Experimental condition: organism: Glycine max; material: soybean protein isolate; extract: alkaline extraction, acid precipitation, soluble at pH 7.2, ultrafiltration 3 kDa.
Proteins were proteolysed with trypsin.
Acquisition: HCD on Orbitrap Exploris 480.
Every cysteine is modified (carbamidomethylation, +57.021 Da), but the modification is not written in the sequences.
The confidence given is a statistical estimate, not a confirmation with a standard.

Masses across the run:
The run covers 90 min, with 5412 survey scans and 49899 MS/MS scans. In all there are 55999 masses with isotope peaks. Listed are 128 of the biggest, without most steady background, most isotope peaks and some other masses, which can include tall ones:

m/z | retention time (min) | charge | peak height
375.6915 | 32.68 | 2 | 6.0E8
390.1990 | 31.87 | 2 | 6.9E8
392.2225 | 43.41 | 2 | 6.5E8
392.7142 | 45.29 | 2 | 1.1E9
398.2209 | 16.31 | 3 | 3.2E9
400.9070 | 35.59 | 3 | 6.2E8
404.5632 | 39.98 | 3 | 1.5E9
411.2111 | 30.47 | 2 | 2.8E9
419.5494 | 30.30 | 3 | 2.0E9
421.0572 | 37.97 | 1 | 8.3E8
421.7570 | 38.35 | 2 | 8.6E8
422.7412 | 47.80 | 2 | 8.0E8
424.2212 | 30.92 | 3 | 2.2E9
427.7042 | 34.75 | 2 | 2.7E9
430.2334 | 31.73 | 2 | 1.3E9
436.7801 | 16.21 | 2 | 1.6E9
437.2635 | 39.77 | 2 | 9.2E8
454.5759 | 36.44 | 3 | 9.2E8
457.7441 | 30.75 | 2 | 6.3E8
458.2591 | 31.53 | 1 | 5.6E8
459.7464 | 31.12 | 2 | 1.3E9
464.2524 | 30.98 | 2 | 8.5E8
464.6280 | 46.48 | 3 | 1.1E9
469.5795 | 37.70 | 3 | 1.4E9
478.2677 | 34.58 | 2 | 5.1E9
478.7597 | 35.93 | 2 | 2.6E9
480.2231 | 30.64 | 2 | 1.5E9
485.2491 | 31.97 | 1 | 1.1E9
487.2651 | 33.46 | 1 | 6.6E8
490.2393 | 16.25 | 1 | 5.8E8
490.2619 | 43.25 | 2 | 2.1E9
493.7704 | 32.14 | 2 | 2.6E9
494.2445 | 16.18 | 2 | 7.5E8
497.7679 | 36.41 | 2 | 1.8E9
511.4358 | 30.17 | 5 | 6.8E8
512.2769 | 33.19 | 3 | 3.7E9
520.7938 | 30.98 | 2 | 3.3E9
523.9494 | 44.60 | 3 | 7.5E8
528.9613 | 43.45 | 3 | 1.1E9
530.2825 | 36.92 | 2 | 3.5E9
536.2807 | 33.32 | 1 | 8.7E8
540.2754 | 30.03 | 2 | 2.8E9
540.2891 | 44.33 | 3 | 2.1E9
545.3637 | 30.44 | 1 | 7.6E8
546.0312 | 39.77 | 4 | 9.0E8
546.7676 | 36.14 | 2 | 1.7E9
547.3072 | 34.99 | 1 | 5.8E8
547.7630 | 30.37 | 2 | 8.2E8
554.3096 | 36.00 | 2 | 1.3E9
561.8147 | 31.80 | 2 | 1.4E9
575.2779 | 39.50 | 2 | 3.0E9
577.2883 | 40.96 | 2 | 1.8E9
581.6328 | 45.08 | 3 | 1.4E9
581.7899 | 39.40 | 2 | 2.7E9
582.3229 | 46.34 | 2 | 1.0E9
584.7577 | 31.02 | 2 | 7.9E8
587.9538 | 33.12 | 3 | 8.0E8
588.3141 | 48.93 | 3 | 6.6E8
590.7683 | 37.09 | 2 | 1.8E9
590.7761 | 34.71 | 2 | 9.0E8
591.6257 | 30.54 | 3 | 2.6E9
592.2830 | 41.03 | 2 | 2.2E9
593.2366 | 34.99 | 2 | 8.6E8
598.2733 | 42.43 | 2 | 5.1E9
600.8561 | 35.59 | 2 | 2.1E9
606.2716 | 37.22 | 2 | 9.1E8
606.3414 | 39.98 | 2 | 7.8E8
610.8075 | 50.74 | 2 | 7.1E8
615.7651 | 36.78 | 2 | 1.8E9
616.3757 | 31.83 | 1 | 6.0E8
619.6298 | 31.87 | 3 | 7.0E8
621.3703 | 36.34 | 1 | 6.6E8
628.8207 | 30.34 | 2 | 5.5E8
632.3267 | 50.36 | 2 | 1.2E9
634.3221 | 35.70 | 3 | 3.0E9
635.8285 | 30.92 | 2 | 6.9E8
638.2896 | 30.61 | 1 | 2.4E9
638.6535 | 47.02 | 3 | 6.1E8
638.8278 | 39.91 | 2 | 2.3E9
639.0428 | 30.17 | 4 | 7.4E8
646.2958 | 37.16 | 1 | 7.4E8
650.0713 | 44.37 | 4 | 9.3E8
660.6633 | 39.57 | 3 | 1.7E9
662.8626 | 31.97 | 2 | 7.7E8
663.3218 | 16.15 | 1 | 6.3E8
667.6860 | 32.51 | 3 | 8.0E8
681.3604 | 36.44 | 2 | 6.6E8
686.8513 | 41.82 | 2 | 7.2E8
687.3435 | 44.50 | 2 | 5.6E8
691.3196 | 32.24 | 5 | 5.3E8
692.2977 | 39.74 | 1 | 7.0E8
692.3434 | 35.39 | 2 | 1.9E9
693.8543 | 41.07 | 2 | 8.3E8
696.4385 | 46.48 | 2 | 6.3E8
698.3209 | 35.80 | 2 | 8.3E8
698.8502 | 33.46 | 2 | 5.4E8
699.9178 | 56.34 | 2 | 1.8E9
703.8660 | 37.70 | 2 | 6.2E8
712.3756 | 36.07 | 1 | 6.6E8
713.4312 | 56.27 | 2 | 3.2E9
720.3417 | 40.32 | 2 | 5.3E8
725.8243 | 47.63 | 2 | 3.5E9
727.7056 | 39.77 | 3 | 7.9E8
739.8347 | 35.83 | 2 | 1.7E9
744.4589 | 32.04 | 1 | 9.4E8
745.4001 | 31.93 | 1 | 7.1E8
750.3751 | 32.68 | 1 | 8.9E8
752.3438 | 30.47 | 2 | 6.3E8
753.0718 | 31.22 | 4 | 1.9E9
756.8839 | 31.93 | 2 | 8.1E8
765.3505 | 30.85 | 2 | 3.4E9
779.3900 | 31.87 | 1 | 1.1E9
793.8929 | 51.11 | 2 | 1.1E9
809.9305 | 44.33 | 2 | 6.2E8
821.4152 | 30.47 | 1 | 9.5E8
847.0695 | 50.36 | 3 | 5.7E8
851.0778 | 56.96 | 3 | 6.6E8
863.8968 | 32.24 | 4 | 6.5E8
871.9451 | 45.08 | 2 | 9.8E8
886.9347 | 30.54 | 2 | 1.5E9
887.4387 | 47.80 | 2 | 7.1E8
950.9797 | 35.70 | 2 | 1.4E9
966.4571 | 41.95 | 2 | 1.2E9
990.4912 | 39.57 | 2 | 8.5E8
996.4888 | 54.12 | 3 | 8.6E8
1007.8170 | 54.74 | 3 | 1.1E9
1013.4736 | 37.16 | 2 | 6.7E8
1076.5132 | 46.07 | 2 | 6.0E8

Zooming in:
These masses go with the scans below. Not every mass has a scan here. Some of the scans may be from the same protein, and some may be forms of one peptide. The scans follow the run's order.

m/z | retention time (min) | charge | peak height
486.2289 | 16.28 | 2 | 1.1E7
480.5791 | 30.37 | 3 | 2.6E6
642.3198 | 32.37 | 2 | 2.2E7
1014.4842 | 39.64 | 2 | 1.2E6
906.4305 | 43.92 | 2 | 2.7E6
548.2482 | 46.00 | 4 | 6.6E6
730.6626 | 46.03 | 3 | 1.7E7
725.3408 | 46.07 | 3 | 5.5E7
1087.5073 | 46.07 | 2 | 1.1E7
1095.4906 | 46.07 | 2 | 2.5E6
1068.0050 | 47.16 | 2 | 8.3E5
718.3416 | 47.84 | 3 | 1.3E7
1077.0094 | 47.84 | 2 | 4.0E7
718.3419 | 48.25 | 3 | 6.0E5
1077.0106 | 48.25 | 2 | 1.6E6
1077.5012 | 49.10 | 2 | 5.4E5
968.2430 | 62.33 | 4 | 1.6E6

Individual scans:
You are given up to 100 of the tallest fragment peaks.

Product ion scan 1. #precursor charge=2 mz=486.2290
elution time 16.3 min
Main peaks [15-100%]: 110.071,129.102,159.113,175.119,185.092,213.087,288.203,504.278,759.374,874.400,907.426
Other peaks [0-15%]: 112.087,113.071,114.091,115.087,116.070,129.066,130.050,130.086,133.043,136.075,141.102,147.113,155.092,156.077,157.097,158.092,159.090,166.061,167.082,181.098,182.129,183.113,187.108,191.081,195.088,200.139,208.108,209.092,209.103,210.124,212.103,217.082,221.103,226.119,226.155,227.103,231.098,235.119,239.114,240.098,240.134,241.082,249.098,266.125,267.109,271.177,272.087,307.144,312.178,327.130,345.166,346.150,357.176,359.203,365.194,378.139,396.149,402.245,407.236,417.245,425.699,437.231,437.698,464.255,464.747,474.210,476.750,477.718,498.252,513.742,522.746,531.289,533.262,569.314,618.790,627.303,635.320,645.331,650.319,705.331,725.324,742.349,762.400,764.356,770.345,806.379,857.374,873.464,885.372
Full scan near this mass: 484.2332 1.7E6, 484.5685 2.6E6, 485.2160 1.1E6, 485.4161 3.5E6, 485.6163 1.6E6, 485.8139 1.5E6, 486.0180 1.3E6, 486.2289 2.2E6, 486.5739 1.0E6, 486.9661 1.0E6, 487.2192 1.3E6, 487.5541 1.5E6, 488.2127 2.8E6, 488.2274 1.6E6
Best hit: PDNNENLR (confidence 99%)
Source protein: Beta-conglycinin alpha subunit 1 (CG-3, P0DO16)
Fragment matches: 874.40 = y7; 175.12 = y1; 759.37 = y6; 185.09 = a2; 213.09 = b2; 288.20 = y2; 857.37 = y7-NH3; 645.33 = y5; 402.25 = y3; 112.09 = imm. R-NH3; 158.09 = y1-NH3; 531.29 = y4; 742.35 = y6-NH3; 477.72 = parent-NH3^2; 271.18 = y2-NH3; 357.18 = ENL internal; 327.13 = b3

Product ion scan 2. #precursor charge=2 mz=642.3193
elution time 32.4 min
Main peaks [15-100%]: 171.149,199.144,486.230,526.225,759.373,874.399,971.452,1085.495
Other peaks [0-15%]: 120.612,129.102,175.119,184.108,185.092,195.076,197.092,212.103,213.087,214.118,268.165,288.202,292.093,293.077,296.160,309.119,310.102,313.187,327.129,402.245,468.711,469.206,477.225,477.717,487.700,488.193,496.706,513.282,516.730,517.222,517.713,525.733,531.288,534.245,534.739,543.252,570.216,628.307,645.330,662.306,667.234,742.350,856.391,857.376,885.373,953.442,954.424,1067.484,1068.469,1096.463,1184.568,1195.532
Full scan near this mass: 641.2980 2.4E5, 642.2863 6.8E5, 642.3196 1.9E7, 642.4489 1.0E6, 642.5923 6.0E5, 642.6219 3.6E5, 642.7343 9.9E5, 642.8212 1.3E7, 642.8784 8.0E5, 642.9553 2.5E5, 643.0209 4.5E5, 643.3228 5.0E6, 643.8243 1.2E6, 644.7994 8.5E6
Compared with scan 1, this peptide measures about 312.18 Da heavier. Shared peaks include scan 1's y1, y2, y3, y4, y5, y6 and y7.
Best hit: VVNPDNNENLR (confidence 99%)
Source protein: Beta-conglycinin alpha subunit 1 (CG-3, P0DO16)
Fragment matches: 971.45 = y8; 171.15 = a2; 486.23 = y8^2; 1085.50 = y9; 199.14 = b2; 759.37 = y6; 874.40 = y7; 313.19 = b3; 543.25 = y9^2; 175.12 = y1; 645.33 = y5; 214.12 = VN internal; 477.72 = y8-NH3^2; 531.29 = y4; 1068.47 = y9-NH3; 402.25 = y3; 534.74 = y9-NH3^2; 954.42 = y8-NH3; 327.13 = NPD internal; 212.10 = NP internal; 213.09 = PD internal; 534.25 = y9-H2O^2; 857.38 = y7-NH3; 477.23 = y8-H2O^2; 288.20 = y2; 742.35 = y6-NH3; 1184.57 = y10; 185.09 = PD-CO internal; 184.11 = NP-CO internal; 513.28 = y4-H2O; 296.16 = b3-NH3; 1067.48 = y9-H2O; 628.31 = y5-NH3; 953.44 = y8-H2O; 856.39 = y7-H2O; 570.22 = PDNNE internal

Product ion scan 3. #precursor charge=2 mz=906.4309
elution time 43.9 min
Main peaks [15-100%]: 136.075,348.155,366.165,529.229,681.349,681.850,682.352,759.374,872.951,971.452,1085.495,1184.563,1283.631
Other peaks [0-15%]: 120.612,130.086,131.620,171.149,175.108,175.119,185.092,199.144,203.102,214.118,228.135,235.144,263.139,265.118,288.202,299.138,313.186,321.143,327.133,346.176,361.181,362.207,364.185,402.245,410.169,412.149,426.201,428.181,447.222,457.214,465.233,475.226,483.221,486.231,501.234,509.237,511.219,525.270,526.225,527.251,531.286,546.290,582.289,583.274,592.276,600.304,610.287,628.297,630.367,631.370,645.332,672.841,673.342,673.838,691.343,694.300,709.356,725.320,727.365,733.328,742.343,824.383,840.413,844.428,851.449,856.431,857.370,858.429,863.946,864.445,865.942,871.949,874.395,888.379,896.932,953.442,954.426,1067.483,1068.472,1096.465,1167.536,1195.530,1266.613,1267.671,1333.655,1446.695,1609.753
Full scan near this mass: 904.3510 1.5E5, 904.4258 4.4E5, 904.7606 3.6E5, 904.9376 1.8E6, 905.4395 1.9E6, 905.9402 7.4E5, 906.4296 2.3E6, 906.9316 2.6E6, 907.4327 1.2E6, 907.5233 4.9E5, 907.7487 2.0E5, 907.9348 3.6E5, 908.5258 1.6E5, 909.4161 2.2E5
Compared with scan 2, this peptide measures about 528.22 Da heavier. Shared peaks include scan 2's y4, y5, y6, y7, y8, y8^2, y9 and y10. Moved by the same mass: scan 2's b2 to 727.37 (b6 here).
Best hit: TTYYVVNPDNNENLR (confidence 99%)
Source protein: Beta-conglycinin alpha subunit 1 (CG-3, P0DO16)
Fragment matches: 971.45 = y8; 1184.56 = y10; 1085.50 = y9; 348.16 = b3-H2O; 136.08 = imm. Y; 1283.63 = y11; 366.17 = b3; 759.37 = y6; 529.23 = b4; 327.13 = YY internal; 1446.70 = y12; 628.30 = b5; 175.12 = y1; 501.23 = a4; 299.14 = YY-CO internal; 610.29 = b5-H2O; 426.20 = YYV internal; 1068.47 = y9-NH3; 600.30 = a5; 709.36 = b6-H2O; 954.43 = y8-NH3; 874.40 = y7; 185.09 = b2-H2O; 263.14 = YV internal; 235.14 = YV-CO internal; 428.18 = TYY internal; 511.22 = b4-H2O; 203.10 = b2; 1609.75 = y13; 486.23 = y8^2; 645.33 = y5; 175.11 = a2; 1167.54 = b10; 402.25 = y3; 527.25 = TYYV internal; 265.12 = TY internal; 171.15 = VV-CO internal; 313.19 = VVN internal; 214.12 = VN internal; 1067.48 = y9-H2O; 288.20 = y2; 1266.61 = y11-NH3; 199.14 = VV internal; 727.37 = b6; 531.29 = y4; 953.44 = y8-H2O; 228.14 = NL internal; 525.27 = YYVV internal; 742.34 = y6-NH3; 362.21 = YVV internal; 410.17 = TYY-H2O internal; 824.38 = b7-NH3; 857.37 = y7-NH3

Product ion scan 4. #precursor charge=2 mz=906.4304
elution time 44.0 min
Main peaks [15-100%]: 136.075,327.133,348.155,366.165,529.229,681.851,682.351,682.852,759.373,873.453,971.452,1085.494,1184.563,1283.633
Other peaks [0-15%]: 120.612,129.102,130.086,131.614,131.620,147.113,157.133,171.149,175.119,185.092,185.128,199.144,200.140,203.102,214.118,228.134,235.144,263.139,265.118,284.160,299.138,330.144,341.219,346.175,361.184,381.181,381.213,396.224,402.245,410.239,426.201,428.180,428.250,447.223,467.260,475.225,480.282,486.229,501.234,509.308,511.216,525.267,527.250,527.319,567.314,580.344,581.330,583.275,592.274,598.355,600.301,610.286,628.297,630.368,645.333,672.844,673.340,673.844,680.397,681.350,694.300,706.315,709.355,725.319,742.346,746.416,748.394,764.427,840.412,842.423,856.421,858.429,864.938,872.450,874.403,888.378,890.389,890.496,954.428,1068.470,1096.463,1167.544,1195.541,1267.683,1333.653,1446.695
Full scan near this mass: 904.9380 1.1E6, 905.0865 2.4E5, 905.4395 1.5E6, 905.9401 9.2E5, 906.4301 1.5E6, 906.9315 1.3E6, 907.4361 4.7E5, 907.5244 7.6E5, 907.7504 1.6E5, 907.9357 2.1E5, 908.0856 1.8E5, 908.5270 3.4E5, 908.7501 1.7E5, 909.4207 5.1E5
Same precursor as scan 3 and at about the same time. The peaks in common include that scan's y6, y7, y8, y8^2, y9, y10, y11 and y12.
Best hit: TTYYVVNPDNNENLR (confidence 99%)
Source protein: Beta-conglycinin alpha subunit 1 (CG-3, P0DO16)
Fragment matches: 971.45 = y8; 1085.49 = y9; 1184.56 = y10; 136.08 = imm. Y; 348.16 = b3-H2O; 1283.63 = y11; 366.17 = b3; 529.23 = b4; 759.37 = y6; 327.13 = YY internal; 175.12 = y1; 628.30 = b5; 1446.70 = y12; 426.20 = YYV internal; 501.23 = a4; 299.14 = YY-CO internal; 610.29 = b5-H2O; 1068.47 = y9-NH3; 410.24 = VVNP internal; 263.14 = YV internal; 511.22 = b4-H2O; 203.10 = b2; 228.13 = NL internal; 954.43 = y8-NH3; 428.18 = TYY internal; 600.30 = a5; 185.09 = b2-H2O; 402.25 = y3; 874.40 = y7; 645.33 = y5; 709.36 = b6-H2O; 527.25 = TYYV internal; 200.14 = NL-CO internal; 235.14 = YV-CO internal; 199.14 = VV internal; 265.12 = TY internal; 742.35 = y6-NH3; 214.12 = VN internal; 486.23 = y8^2; 171.15 = VV-CO internal; 525.27 = YYVV internal

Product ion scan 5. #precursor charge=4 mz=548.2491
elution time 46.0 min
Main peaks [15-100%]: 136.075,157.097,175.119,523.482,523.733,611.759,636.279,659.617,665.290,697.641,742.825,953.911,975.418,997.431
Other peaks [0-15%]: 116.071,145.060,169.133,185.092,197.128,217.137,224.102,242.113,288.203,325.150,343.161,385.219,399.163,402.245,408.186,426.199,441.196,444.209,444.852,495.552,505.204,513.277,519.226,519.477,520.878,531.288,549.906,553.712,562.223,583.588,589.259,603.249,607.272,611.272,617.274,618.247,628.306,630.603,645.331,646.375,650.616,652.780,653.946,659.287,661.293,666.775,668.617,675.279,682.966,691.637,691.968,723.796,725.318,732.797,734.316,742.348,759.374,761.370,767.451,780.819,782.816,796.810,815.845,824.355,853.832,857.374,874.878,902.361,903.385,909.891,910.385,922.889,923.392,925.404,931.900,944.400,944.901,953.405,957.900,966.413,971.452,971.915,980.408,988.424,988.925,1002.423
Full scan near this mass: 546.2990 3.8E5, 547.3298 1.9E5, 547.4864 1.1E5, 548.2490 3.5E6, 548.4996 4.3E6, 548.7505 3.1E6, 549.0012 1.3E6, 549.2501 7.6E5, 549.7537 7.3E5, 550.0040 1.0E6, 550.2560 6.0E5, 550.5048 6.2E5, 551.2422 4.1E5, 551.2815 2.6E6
Relative to scan 3, the neutral mass is about 378.12 Da heavier. Recurring here: scan 3's y1, y2, y3, y4, y5 and y6.
Best hit: VPSGTTYYVVNPDNNENLR with a calcium ion in place of two protons (+37.947 Da) (unlocalised) (confidence 90%)
Source protein: Beta-conglycinin alpha subunit 1 (CG-3, P0DO16)
Fragment matches: 136.08 = imm. Y; 997.43 = y17^2; 523.73 = y18^4 M+1; 523.48 = y18^4; 742.83 = y12^2; 175.12 = y1; 953.91 = y16^2; 611.76 = y10^2; 759.37 = y6; 402.25 = y3; 661.29 = y11^2; 553.71 = y9-NH3^2; 169.13 = a2; 944.90 = y16-H2O^2; 742.35 = y6-NH3; 988.93 = y17-NH3^2; 874.88 = y14^2; 824.36 = y13^2; 505.20 = y8^2; 531.29 = y4; 197.13 = b2; 988.42 = y17-H2O^2; 513.28 = y4-H2O; 607.27 = PSGTTY internal; 645.33 = y5; 426.20 = YYV internal; 734.32 = y12-NH3^2; 288.20 = y2; 562.22 = y9^2; 628.31 = y5-NH3; 603.25 = y10-NH3^2; 444.21 = PSGTT internal; 385.22 = y3-NH3; 652.78 = y11-NH3^2; 343.16 = PSGT internal; 242.11 = PSG internal; 224.10 = PSG-H2O internal; 925.40 = y15^2; 815.85 = y13-NH3^2

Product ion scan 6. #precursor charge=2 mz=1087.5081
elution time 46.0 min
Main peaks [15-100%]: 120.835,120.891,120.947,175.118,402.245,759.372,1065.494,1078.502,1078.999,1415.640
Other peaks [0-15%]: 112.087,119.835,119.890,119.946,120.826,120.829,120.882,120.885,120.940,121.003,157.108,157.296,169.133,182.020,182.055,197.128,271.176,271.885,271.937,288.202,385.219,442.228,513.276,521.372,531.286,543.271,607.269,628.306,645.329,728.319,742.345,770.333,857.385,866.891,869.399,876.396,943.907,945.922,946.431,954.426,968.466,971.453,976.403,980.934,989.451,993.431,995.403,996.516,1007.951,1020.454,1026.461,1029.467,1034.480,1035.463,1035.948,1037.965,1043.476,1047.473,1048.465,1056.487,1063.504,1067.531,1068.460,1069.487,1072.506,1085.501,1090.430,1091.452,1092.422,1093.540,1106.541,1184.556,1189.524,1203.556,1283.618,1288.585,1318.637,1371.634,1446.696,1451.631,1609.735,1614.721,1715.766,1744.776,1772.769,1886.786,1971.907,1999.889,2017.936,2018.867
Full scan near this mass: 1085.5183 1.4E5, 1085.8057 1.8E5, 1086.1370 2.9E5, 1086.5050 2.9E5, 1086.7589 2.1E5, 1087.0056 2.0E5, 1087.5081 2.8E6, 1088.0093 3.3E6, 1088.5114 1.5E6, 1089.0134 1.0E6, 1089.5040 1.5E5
Best hit: none found

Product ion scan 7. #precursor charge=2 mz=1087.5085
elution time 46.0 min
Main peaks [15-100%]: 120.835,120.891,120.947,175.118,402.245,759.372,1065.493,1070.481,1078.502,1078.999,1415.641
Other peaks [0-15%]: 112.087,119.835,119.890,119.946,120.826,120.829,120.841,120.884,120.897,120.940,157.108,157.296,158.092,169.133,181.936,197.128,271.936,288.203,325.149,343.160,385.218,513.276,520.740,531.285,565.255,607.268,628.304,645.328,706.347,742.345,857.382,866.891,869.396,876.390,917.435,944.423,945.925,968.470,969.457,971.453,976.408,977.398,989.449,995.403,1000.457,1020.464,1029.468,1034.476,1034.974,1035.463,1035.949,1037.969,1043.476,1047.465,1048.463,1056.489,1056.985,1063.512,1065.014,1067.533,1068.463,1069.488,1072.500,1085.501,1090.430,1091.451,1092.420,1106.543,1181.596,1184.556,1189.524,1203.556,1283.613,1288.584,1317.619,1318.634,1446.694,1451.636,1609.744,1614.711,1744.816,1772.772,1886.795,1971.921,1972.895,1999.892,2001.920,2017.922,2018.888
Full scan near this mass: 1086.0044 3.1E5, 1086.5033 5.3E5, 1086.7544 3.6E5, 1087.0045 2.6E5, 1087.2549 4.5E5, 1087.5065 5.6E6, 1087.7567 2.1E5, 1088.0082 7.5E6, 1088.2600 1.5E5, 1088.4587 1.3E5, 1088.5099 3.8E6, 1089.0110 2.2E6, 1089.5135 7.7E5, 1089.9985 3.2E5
Best hit: unidentified

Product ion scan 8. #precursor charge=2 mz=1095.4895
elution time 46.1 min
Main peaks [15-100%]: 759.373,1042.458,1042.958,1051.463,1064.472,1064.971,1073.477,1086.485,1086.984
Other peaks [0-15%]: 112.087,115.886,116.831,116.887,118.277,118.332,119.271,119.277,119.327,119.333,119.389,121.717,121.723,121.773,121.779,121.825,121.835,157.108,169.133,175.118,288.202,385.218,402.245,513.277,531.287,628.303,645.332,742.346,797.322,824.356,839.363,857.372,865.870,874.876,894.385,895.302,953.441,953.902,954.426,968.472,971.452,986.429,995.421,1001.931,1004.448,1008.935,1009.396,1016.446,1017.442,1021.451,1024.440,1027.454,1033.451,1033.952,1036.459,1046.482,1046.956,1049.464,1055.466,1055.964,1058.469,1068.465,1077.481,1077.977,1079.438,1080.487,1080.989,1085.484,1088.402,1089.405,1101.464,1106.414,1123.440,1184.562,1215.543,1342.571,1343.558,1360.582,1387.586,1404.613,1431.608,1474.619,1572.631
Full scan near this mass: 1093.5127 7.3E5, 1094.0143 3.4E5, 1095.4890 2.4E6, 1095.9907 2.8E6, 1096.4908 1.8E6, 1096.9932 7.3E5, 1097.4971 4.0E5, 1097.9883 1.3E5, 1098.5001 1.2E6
The same neutral mass as scan 5, at another charge and at about the same time. The peaks in common include that scan's y1, y2, y3, y4, y5, y6, y13^2 and y14^2.
Best hit: VPSGTTYYVVNPDNNENLR plus a calcium ion in place of two protons (+37.947 Da), site not determined (confidence 90%)
Source protein: Beta-conglycinin alpha subunit 1 (CG-3, P0DO16)
Fragment matches: 1086.98 = parent-NH3^2; 1086.49 = parent-H2O^2; 759.37 = y6; 742.35 = y6-NH3; 175.12 = y1; 1106.41 = y9-NH3; 402.25 = y3; 628.30 = y5-NH3; 513.28 = y4-H2O; 385.22 = y3-NH3; 288.20 = y2; 824.36 = y13^2; 645.33 = y5; 531.29 = y4; 1009.40 = y8; 1431.61 = b13; 865.87 = y14-H2O^2; 157.11 = y1-H2O; 169.13 = a2; 968.47 = b9; 1123.44 = y9; 874.88 = y14^2; 112.09 = imm. R-NH3

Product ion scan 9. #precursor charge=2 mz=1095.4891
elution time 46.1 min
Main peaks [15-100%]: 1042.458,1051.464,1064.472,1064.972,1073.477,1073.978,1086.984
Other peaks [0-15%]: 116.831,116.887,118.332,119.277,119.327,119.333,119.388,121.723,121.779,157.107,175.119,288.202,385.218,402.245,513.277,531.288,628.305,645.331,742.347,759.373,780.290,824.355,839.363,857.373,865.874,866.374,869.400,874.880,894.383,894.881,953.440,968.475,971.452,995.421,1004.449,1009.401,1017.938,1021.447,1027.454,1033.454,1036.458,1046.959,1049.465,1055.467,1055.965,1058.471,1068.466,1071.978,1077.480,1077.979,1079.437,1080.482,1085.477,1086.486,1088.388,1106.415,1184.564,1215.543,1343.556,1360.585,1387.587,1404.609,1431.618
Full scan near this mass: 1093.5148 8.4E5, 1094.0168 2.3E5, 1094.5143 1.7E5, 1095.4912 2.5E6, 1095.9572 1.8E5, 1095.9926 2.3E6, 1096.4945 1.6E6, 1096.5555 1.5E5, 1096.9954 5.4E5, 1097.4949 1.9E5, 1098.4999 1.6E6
The same precursor as scan 8 and at about the same time. Shared peaks include scan 8's y2, y3, y4, y5, y6, y8, y13^2 and y14^2.
Best hit: VPSGTTYYVVNPDNNENLR plus a calcium ion in place of two protons (+37.947 Da), site not determined (confidence 90%)
Source protein: Beta-conglycinin alpha subunit 1 (CG-3, P0DO16)
Fragment matches: 1086.98 = parent-NH3^2; 759.37 = y6; 1086.49 = parent-H2O^2; 742.35 = y6-NH3; 175.12 = y1; 1106.42 = y9-NH3; 402.25 = y3; 628.31 = y5-NH3; 513.28 = y4-H2O; 385.22 = y3-NH3; 645.33 = y5; 1009.40 = y8; 824.36 = y13^2; 288.20 = y2; 531.29 = y4; 1431.62 = b13; 866.37 = y14-NH3^2; 874.88 = y14^2; 157.11 = y1-H2O; 865.87 = y14-H2O^2; 968.48 = b9; 869.40 = b8

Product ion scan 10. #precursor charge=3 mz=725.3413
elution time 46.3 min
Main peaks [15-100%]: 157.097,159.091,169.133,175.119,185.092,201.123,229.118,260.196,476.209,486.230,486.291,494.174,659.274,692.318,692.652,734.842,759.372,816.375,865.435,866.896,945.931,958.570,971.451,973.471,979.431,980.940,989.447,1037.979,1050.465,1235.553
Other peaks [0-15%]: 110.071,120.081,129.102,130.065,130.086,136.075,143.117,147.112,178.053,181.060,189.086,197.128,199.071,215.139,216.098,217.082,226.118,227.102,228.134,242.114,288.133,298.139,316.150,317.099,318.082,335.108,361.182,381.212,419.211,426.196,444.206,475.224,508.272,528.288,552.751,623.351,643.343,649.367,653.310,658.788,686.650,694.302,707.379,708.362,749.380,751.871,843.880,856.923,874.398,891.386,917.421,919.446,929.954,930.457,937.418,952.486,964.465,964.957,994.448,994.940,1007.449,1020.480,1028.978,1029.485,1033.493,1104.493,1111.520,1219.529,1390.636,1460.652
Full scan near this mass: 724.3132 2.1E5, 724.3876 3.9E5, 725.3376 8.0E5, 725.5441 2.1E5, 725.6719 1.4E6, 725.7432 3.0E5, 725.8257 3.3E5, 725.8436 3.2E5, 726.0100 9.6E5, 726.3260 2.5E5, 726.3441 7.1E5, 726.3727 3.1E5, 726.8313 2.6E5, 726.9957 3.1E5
Best hit: no peptide assigned

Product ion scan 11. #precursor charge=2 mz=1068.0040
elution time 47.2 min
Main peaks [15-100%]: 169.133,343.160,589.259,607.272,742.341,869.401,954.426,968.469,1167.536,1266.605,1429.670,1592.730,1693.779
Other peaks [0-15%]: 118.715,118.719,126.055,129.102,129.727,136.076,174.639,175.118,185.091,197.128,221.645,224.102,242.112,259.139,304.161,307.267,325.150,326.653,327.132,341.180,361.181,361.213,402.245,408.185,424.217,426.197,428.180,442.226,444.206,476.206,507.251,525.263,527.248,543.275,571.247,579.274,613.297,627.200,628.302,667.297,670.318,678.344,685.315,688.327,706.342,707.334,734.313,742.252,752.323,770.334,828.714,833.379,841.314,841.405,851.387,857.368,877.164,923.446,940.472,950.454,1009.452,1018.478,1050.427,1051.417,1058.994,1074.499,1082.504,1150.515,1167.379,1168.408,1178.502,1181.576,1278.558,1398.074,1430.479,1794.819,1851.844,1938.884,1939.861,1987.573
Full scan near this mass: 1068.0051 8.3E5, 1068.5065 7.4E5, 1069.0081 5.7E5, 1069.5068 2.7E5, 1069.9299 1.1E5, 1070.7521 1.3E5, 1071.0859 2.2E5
Against scan 9, this peptide measures about 54.97 Da lighter. Shared peaks include that scan's b8, b9, y1 and y3. Moved by the same mass: that scan's y8 to 954.43.
Best hit: VPSGTTYYVVNPDNN[Ammonia-loss]ENLR (confidence 50%); alternatively VPSGTTYYVVNPDN[Ammonia-loss]NENLR (confidence 20%)
Source protein: Beta-conglycinin alpha subunit 1 (CG-3, P0DO16), if the peptide is right
Fragment matches for the first candidate: 954.43 = y8; 1167.54 = y10; 1266.61 = y11; 1429.67 = y12; 869.40 = b8; 968.47 = b9; 1592.73 = y13; 742.34 = y6; 343.16 = PSGT internal; 169.13 = a2; 607.27 = PSGTTY internal; 1693.78 = y14; 426.20 = VNPD internal; 1938.88 = y17; 197.13 = b2; 1018.48 = y18^2; 706.34 = b7; 851.39 = b8-H2O; 688.33 = b7-H2O; 175.12 = y1; 841.41 = a8; 444.21 = PSGTT internal; 525.26 = b6-H2O; 678.34 = a7; 950.45 = b9-H2O; 442.23 = b5; 185.09 = PS internal; 424.22 = b5-H2O; 242.11 = PSG internal; 341.18 = b4; 1150.52 = y10-NH3; 1181.58 = b11; 1851.84 = y16; 224.10 = PSG-H2O internal; 940.47 = a9; 1794.82 = y15; 428.18 = TYY internal; 543.28 = b6; 402.25 = y3; 527.25 = TYYV internal; 1058.99 = parent-H2O^2; 628.30 = y5; 1009.45 = y18-H2O^2; 857.37 = y7; 136.08 = imm. Y; 327.13 = YY internal

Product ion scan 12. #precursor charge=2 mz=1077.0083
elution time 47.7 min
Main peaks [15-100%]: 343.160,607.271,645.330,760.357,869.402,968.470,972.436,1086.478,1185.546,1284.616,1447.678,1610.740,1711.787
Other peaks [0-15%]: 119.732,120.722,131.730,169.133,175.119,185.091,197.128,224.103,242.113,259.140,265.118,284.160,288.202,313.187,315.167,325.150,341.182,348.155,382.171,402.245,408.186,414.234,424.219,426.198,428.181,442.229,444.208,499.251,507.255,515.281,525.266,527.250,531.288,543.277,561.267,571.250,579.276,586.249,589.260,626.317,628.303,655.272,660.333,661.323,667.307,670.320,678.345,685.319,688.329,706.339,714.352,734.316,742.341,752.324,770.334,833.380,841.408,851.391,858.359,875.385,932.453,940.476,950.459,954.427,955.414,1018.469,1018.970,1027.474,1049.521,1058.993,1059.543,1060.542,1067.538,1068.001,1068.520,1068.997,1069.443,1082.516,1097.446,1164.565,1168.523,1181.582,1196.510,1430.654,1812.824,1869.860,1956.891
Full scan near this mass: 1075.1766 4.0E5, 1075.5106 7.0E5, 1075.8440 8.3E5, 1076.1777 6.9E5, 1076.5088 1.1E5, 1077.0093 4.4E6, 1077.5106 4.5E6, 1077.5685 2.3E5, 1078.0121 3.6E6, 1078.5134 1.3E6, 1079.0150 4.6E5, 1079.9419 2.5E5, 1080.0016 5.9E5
Compared with scan 9, the neutral mass is about 36.96 Da lighter. Shared peaks include scan 9's b8, b9, y1, y2, y3, y4 and y5. Shifted by that mass: that scan's y8 to 972.44.
Best hit: VPSGTTYYVVNPDN[Deamidated]NENLR (confidence 98%)
Source protein: Beta-conglycinin alpha subunit 1 (CG-3, P0DO16)
Fragment matches: 972.44 = y8; 1086.48 = y9; 1185.55 = y10; 645.33 = y5; 760.36 = y6; 1284.62 = y11; 1447.68 = y12; 869.40 = b8; 968.47 = b9; 1610.74 = y13; 1711.79 = y14; 607.27 = PSGTTY internal; 343.16 = PSGT internal; 851.39 = b8-H2O; 1067.54 = b10; 426.20 = VNPD internal; 706.34 = b7; 169.13 = a2; 525.27 = b6-H2O; 841.41 = a8; 1027.47 = y18^2; 1956.89 = y17; 1181.58 = b11; 175.12 = y1; 688.33 = b7-H2O; 678.35 = a7; 197.13 = b2; 742.34 = y6-H2O; 950.46 = b9-H2O; 442.23 = b5; 1069.44 = y9-NH3; 543.28 = b6; 875.39 = y7; 242.11 = PSG internal; 444.21 = PSGTT internal; 940.48 = a9; 402.25 = y3; 531.29 = y4; 185.09 = PS internal; 955.41 = y8-NH3; 1869.86 = y16; 424.22 = b5-H2O; 341.18 = b4; 1068.00 = parent-H2O^2; 1812.82 = y15; 428.18 = TYY internal; 1168.52 = y10-NH3; 414.23 = a5; 628.30 = y5-NH3; 954.43 = y8-H2O; 288.20 = y2; 284.16 = b3; 527.25 = TYYV internal; 1018.97 = y18-NH3^2; 224.10 = PSG-H2O internal; 1049.52 = b10-H2O; 1164.57 = b11-NH3; 1018.47 = y18-H2O^2; 1430.65 = y12-NH3; 515.28 = a6; 313.19 = a4; 858.36 = y7-NH3; 265.12 = TY internal

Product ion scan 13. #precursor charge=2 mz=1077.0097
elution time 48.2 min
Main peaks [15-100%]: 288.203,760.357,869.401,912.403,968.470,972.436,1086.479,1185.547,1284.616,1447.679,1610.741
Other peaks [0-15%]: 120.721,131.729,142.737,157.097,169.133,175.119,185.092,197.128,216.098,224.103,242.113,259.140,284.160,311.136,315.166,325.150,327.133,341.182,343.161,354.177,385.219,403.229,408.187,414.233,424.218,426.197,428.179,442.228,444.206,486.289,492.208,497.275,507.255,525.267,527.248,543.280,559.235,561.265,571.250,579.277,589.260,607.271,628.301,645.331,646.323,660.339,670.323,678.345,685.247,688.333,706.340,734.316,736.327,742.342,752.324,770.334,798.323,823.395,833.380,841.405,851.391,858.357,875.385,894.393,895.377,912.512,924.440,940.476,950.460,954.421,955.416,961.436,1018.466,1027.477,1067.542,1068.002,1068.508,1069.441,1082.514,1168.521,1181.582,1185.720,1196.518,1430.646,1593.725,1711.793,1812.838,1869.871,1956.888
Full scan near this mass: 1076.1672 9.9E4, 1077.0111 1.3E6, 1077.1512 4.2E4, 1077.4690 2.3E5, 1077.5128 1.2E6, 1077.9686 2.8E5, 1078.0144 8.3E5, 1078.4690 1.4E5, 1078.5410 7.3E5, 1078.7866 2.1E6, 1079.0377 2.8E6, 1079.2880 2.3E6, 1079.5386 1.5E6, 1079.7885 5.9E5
Same precursor as scan 12 and at about the same time. A modification may sit on another residue here, which would move the fragments between the two sites. The peaks in common include scan 12's y11, y12, y13, y14, y15, y16, y17 and y18^2.
Best hit: VPSGTTYYVVNPDNNEN[Deamidated]LR (confidence 95%)
Source protein: Beta-conglycinin alpha subunit 1 (CG-3, P0DO16)
Fragment matches: 288.20 = y2; 972.44 = y8; 1086.48 = y9; 1185.55 = y10; 1284.62 = y11; 1447.68 = y12; 968.47 = b9; 869.40 = b8; 760.36 = y6; 1610.74 = y13; 607.27 = PSGTTY internal; 1711.79 = y14; 1067.54 = b10; 343.16 = PSGT internal; 426.20 = VNPD internal; 1956.89 = y17; 175.12 = y1; 841.41 = a8; 851.39 = b8-H2O; 169.13 = a2; 197.13 = b2; 706.34 = b7; 1068.51 = parent-H2O^2 M+1; 403.23 = y3; 678.35 = a7; 442.23 = b5; 525.27 = b6-H2O; 688.33 = b7-H2O; 1027.48 = y18^2; 875.39 = y7; 1181.58 = b11; 543.28 = b6; 950.46 = b9-H2O; 742.34 = y6-H2O; 940.48 = a9; 444.21 = PSGTT internal; 242.11 = PSG internal; 1068.00 = parent-H2O^2; 424.22 = b5-H2O; 341.18 = b4; 185.09 = PS internal; 284.16 = b3; 1869.87 = y16; 385.22 = y3-H2O; 527.25 = TYYV internal; 955.42 = y8-NH3; 224.10 = PSG-H2O internal; 1018.47 = y18-H2O^2; 1168.52 = y10-NH3; 1812.84 = y15; 428.18 = TYY internal; 858.36 = y7-NH3; 1430.65 = y12-NH3; 327.13 = YY internal; 954.42 = y8-H2O; 1593.73 = y13-NH3; 628.30 = y5-H2O; 157.10 = PS-CO internal; 414.23 = a5

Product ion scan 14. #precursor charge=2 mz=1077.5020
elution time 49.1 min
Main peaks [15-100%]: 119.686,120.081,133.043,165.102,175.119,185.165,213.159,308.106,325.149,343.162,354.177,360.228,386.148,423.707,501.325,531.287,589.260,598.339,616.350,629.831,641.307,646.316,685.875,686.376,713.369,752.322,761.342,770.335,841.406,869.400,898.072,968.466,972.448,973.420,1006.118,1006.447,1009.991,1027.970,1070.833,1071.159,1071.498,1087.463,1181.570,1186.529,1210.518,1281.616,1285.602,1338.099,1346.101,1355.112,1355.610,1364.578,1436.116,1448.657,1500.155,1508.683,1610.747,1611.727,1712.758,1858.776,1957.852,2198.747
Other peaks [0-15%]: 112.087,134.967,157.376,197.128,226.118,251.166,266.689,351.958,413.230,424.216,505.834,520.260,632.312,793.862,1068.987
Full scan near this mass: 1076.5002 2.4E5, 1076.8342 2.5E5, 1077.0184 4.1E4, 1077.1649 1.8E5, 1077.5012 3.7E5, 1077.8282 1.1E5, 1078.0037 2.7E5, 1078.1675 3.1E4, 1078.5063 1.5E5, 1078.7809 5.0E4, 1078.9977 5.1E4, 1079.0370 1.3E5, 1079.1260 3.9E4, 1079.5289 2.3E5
Against scan 13, this peptide measures about 0.98 Da heavier. Recurring here: scan 13's b2, b8, b9, b11 and y1. Shifted by that mass: scan 13's y6 to 761.34, y8 to 973.42, y9 to 1087.46, y10 to 1186.53, y11 to 1285.60.
Best hit: VPSGTTYYVVNPDN[Deamidated]N[Deamidated]ENLR (confidence 98%)
Source protein: Beta-conglycinin alpha subunit 1 (CG-3, P0DO16)
Fragment matches: 973.42 = y8; 1186.53 = y10; 1087.46 = y9; 175.12 = y1; 646.32 = y5; 1448.66 = y12; 1285.60 = y11; 761.34 = y6; 869.40 = b8; 1611.73 = y13; 343.16 = PSGT internal; 531.29 = y4; 968.47 = b9; 1027.97 = y18^2; 1712.76 = y14; 1957.85 = y17; 841.41 = a8; 1181.57 = b11; 1508.68 = b14; 112.09 = imm. R-NH3; 424.22 = b5-H2O; 1068.99 = parent-NH3^2; 197.13 = b2

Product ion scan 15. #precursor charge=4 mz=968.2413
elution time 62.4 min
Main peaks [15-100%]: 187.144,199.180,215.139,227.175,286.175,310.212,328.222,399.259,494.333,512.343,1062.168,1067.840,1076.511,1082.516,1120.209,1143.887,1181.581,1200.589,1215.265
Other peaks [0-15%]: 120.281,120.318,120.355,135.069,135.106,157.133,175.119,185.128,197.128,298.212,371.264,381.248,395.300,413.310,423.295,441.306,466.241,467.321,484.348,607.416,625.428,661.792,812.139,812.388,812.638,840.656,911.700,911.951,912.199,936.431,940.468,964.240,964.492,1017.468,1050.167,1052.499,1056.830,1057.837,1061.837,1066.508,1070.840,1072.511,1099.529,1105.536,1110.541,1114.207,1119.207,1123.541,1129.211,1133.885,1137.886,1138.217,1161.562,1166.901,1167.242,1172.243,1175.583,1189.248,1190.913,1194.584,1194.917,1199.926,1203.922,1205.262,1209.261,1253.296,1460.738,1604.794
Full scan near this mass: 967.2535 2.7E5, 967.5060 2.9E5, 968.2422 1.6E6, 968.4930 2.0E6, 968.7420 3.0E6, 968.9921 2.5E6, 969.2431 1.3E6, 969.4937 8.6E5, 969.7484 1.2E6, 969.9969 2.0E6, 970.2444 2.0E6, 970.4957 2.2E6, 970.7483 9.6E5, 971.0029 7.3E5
Best hit: LITLAIPVNKPGRFESFFLSSTEAQQSYLQGFSR and a calcium ion in place of two protons (+37.947 Da), position not fixed by the fragments (confidence 40%)
Source protein: Beta-conglycinin alpha subunit 1 (CG-3, P0DO16), if the peptide is right
Fragment matches: 1082.52 = y28^3; 199.18 = a2; 1215.27 = y32^3; 227.18 = b2; 1143.89 = y30^3; 328.22 = b3; 286.18 = TLA internal; 512.34 = b5; 399.26 = ITLA internal; 1120.21 = y29^3; 310.21 = b3-H2O; 215.14 = IT internal; 494.33 = b5-H2O; 1181.58 = y31^3; 187.14 = IT-CO internal; 423.30 = b4-H2O; 381.25 = AIPV internal; 484.35 = a5; 441.31 = b4; 911.95 = y32^4 M+1; 912.20 = y32^4 M+2; 625.43 = b6; 175.12 = y1; 298.21 = LAI internal; 607.42 = b6-H2O; 1050.17 = y27^3; 911.70 = y32^4; 157.13 = LA-CO internal; 413.31 = a4; 185.13 = LA internal; 197.13 = PV internal; 936.43 = y24^3; 466.24 = y4

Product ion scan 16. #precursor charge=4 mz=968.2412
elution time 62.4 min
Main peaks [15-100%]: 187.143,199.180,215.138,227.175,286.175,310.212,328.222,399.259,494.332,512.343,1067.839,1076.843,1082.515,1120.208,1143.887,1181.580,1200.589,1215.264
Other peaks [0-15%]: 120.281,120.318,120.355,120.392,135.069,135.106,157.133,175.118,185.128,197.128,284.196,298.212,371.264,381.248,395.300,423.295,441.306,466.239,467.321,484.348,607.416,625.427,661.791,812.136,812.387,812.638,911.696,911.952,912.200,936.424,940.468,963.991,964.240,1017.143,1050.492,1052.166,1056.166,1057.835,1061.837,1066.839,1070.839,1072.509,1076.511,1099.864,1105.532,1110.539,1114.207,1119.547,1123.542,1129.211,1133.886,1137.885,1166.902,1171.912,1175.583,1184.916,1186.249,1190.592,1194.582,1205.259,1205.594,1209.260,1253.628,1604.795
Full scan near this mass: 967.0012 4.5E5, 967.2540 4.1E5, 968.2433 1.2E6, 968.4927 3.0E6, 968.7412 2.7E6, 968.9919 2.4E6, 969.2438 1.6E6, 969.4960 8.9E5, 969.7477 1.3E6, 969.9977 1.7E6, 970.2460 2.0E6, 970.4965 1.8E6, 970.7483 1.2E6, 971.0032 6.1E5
Best hit: LITLAIPVNKPGRFESFFLSSTEAQQSYLQGFSR and a calcium ion in place of two protons (+37.947 Da), position not fixed by the fragments (confidence 40%)
Source protein: Beta-conglycinin alpha subunit 1 (CG-3, P0DO16), if the peptide is right
Fragment matches: 1082.52 = y28^3; 199.18 = a2; 1215.26 = y32^3; 227.18 = b2; 1143.89 = y30^3; 328.22 = b3; 286.18 = TLA internal; 512.34 = b5; 399.26 = ITLA internal; 1120.21 = y29^3; 310.21 = b3-H2O; 215.14 = IT internal; 494.33 = b5-H2O; 187.14 = IT-CO internal; 1181.58 = y31^3; 423.30 = b4-H2O; 381.25 = AIPV internal; 484.35 = a5; 441.31 = b4; 911.95 = y32^4 M+1; 912.20 = y32^4 M+2; 607.42 = b6-H2O; 298.21 = LAI internal; 185.13 = LA internal; 964.24 = parent-NH3^4 M+1; 175.12 = y1; 625.43 = b6; 157.13 = LA-CO internal; 911.70 = y32^4; 197.13 = PV internal; 466.24 = y4; 963.99 = parent-NH3^4; 936.42 = y24^3; 1017.14 = y26^3

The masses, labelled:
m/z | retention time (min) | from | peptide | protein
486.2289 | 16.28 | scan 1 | PDNNENLR | CG-3
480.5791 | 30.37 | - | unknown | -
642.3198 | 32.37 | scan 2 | VVNPDNNENLR | CG-3
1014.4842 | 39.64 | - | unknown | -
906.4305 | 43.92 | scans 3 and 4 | TTYYVVNPDNNENLR | CG-3
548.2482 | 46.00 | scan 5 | VPSGTTYYVVNPDNNENLR and a calcium ion in place of two protons (+37.947 Da), position not fixed by the fragments | CG-3
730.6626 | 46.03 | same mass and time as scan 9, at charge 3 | VPSGTTYYVVNPDNNENLR with a calcium ion in place of two protons (+37.947 Da); the site is not settled | CG-3
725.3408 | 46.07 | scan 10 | unknown | -
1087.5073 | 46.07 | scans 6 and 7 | unknown | -
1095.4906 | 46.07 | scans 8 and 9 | VPSGTTYYVVNPDNNENLR with a calcium ion in place of two protons (+37.947 Da); the site is not settled | CG-3
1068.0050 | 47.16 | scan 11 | VPSGTTYYVVNPDNN[Ammonia-loss]ENLR (uncertain) | CG-3, if the peptide is right
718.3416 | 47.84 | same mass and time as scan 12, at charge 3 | VPSGTTYYVVNPDN[Deamidated]NENLR | CG-3
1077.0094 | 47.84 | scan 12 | VPSGTTYYVVNPDN[Deamidated]NENLR | CG-3
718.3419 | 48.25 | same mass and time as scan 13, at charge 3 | VPSGTTYYVVNPDNNEN[Deamidated]LR | CG-3
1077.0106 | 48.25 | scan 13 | VPSGTTYYVVNPDNNEN[Deamidated]LR | CG-3
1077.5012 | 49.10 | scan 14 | VPSGTTYYVVNPDN[Deamidated]N[Deamidated]ENLR | CG-3
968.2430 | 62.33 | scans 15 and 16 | LITLAIPVNKPGRFESFFLSSTEAQQSYLQGFSR plus a calcium ion in place of two protons (+37.947 Da), site not determined (only a guess) | CG-3, if the peptide is right

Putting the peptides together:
- Scans 1, 2, 3, 4, 5, 8, 9, 12, 13 and 14: 4 peptides of Beta-conglycinin alpha subunit 1 (CG-3, P0DO16). These scans cover residues 287-305 of its 605 residues. Scans 11, 15 and 16 may belong here too.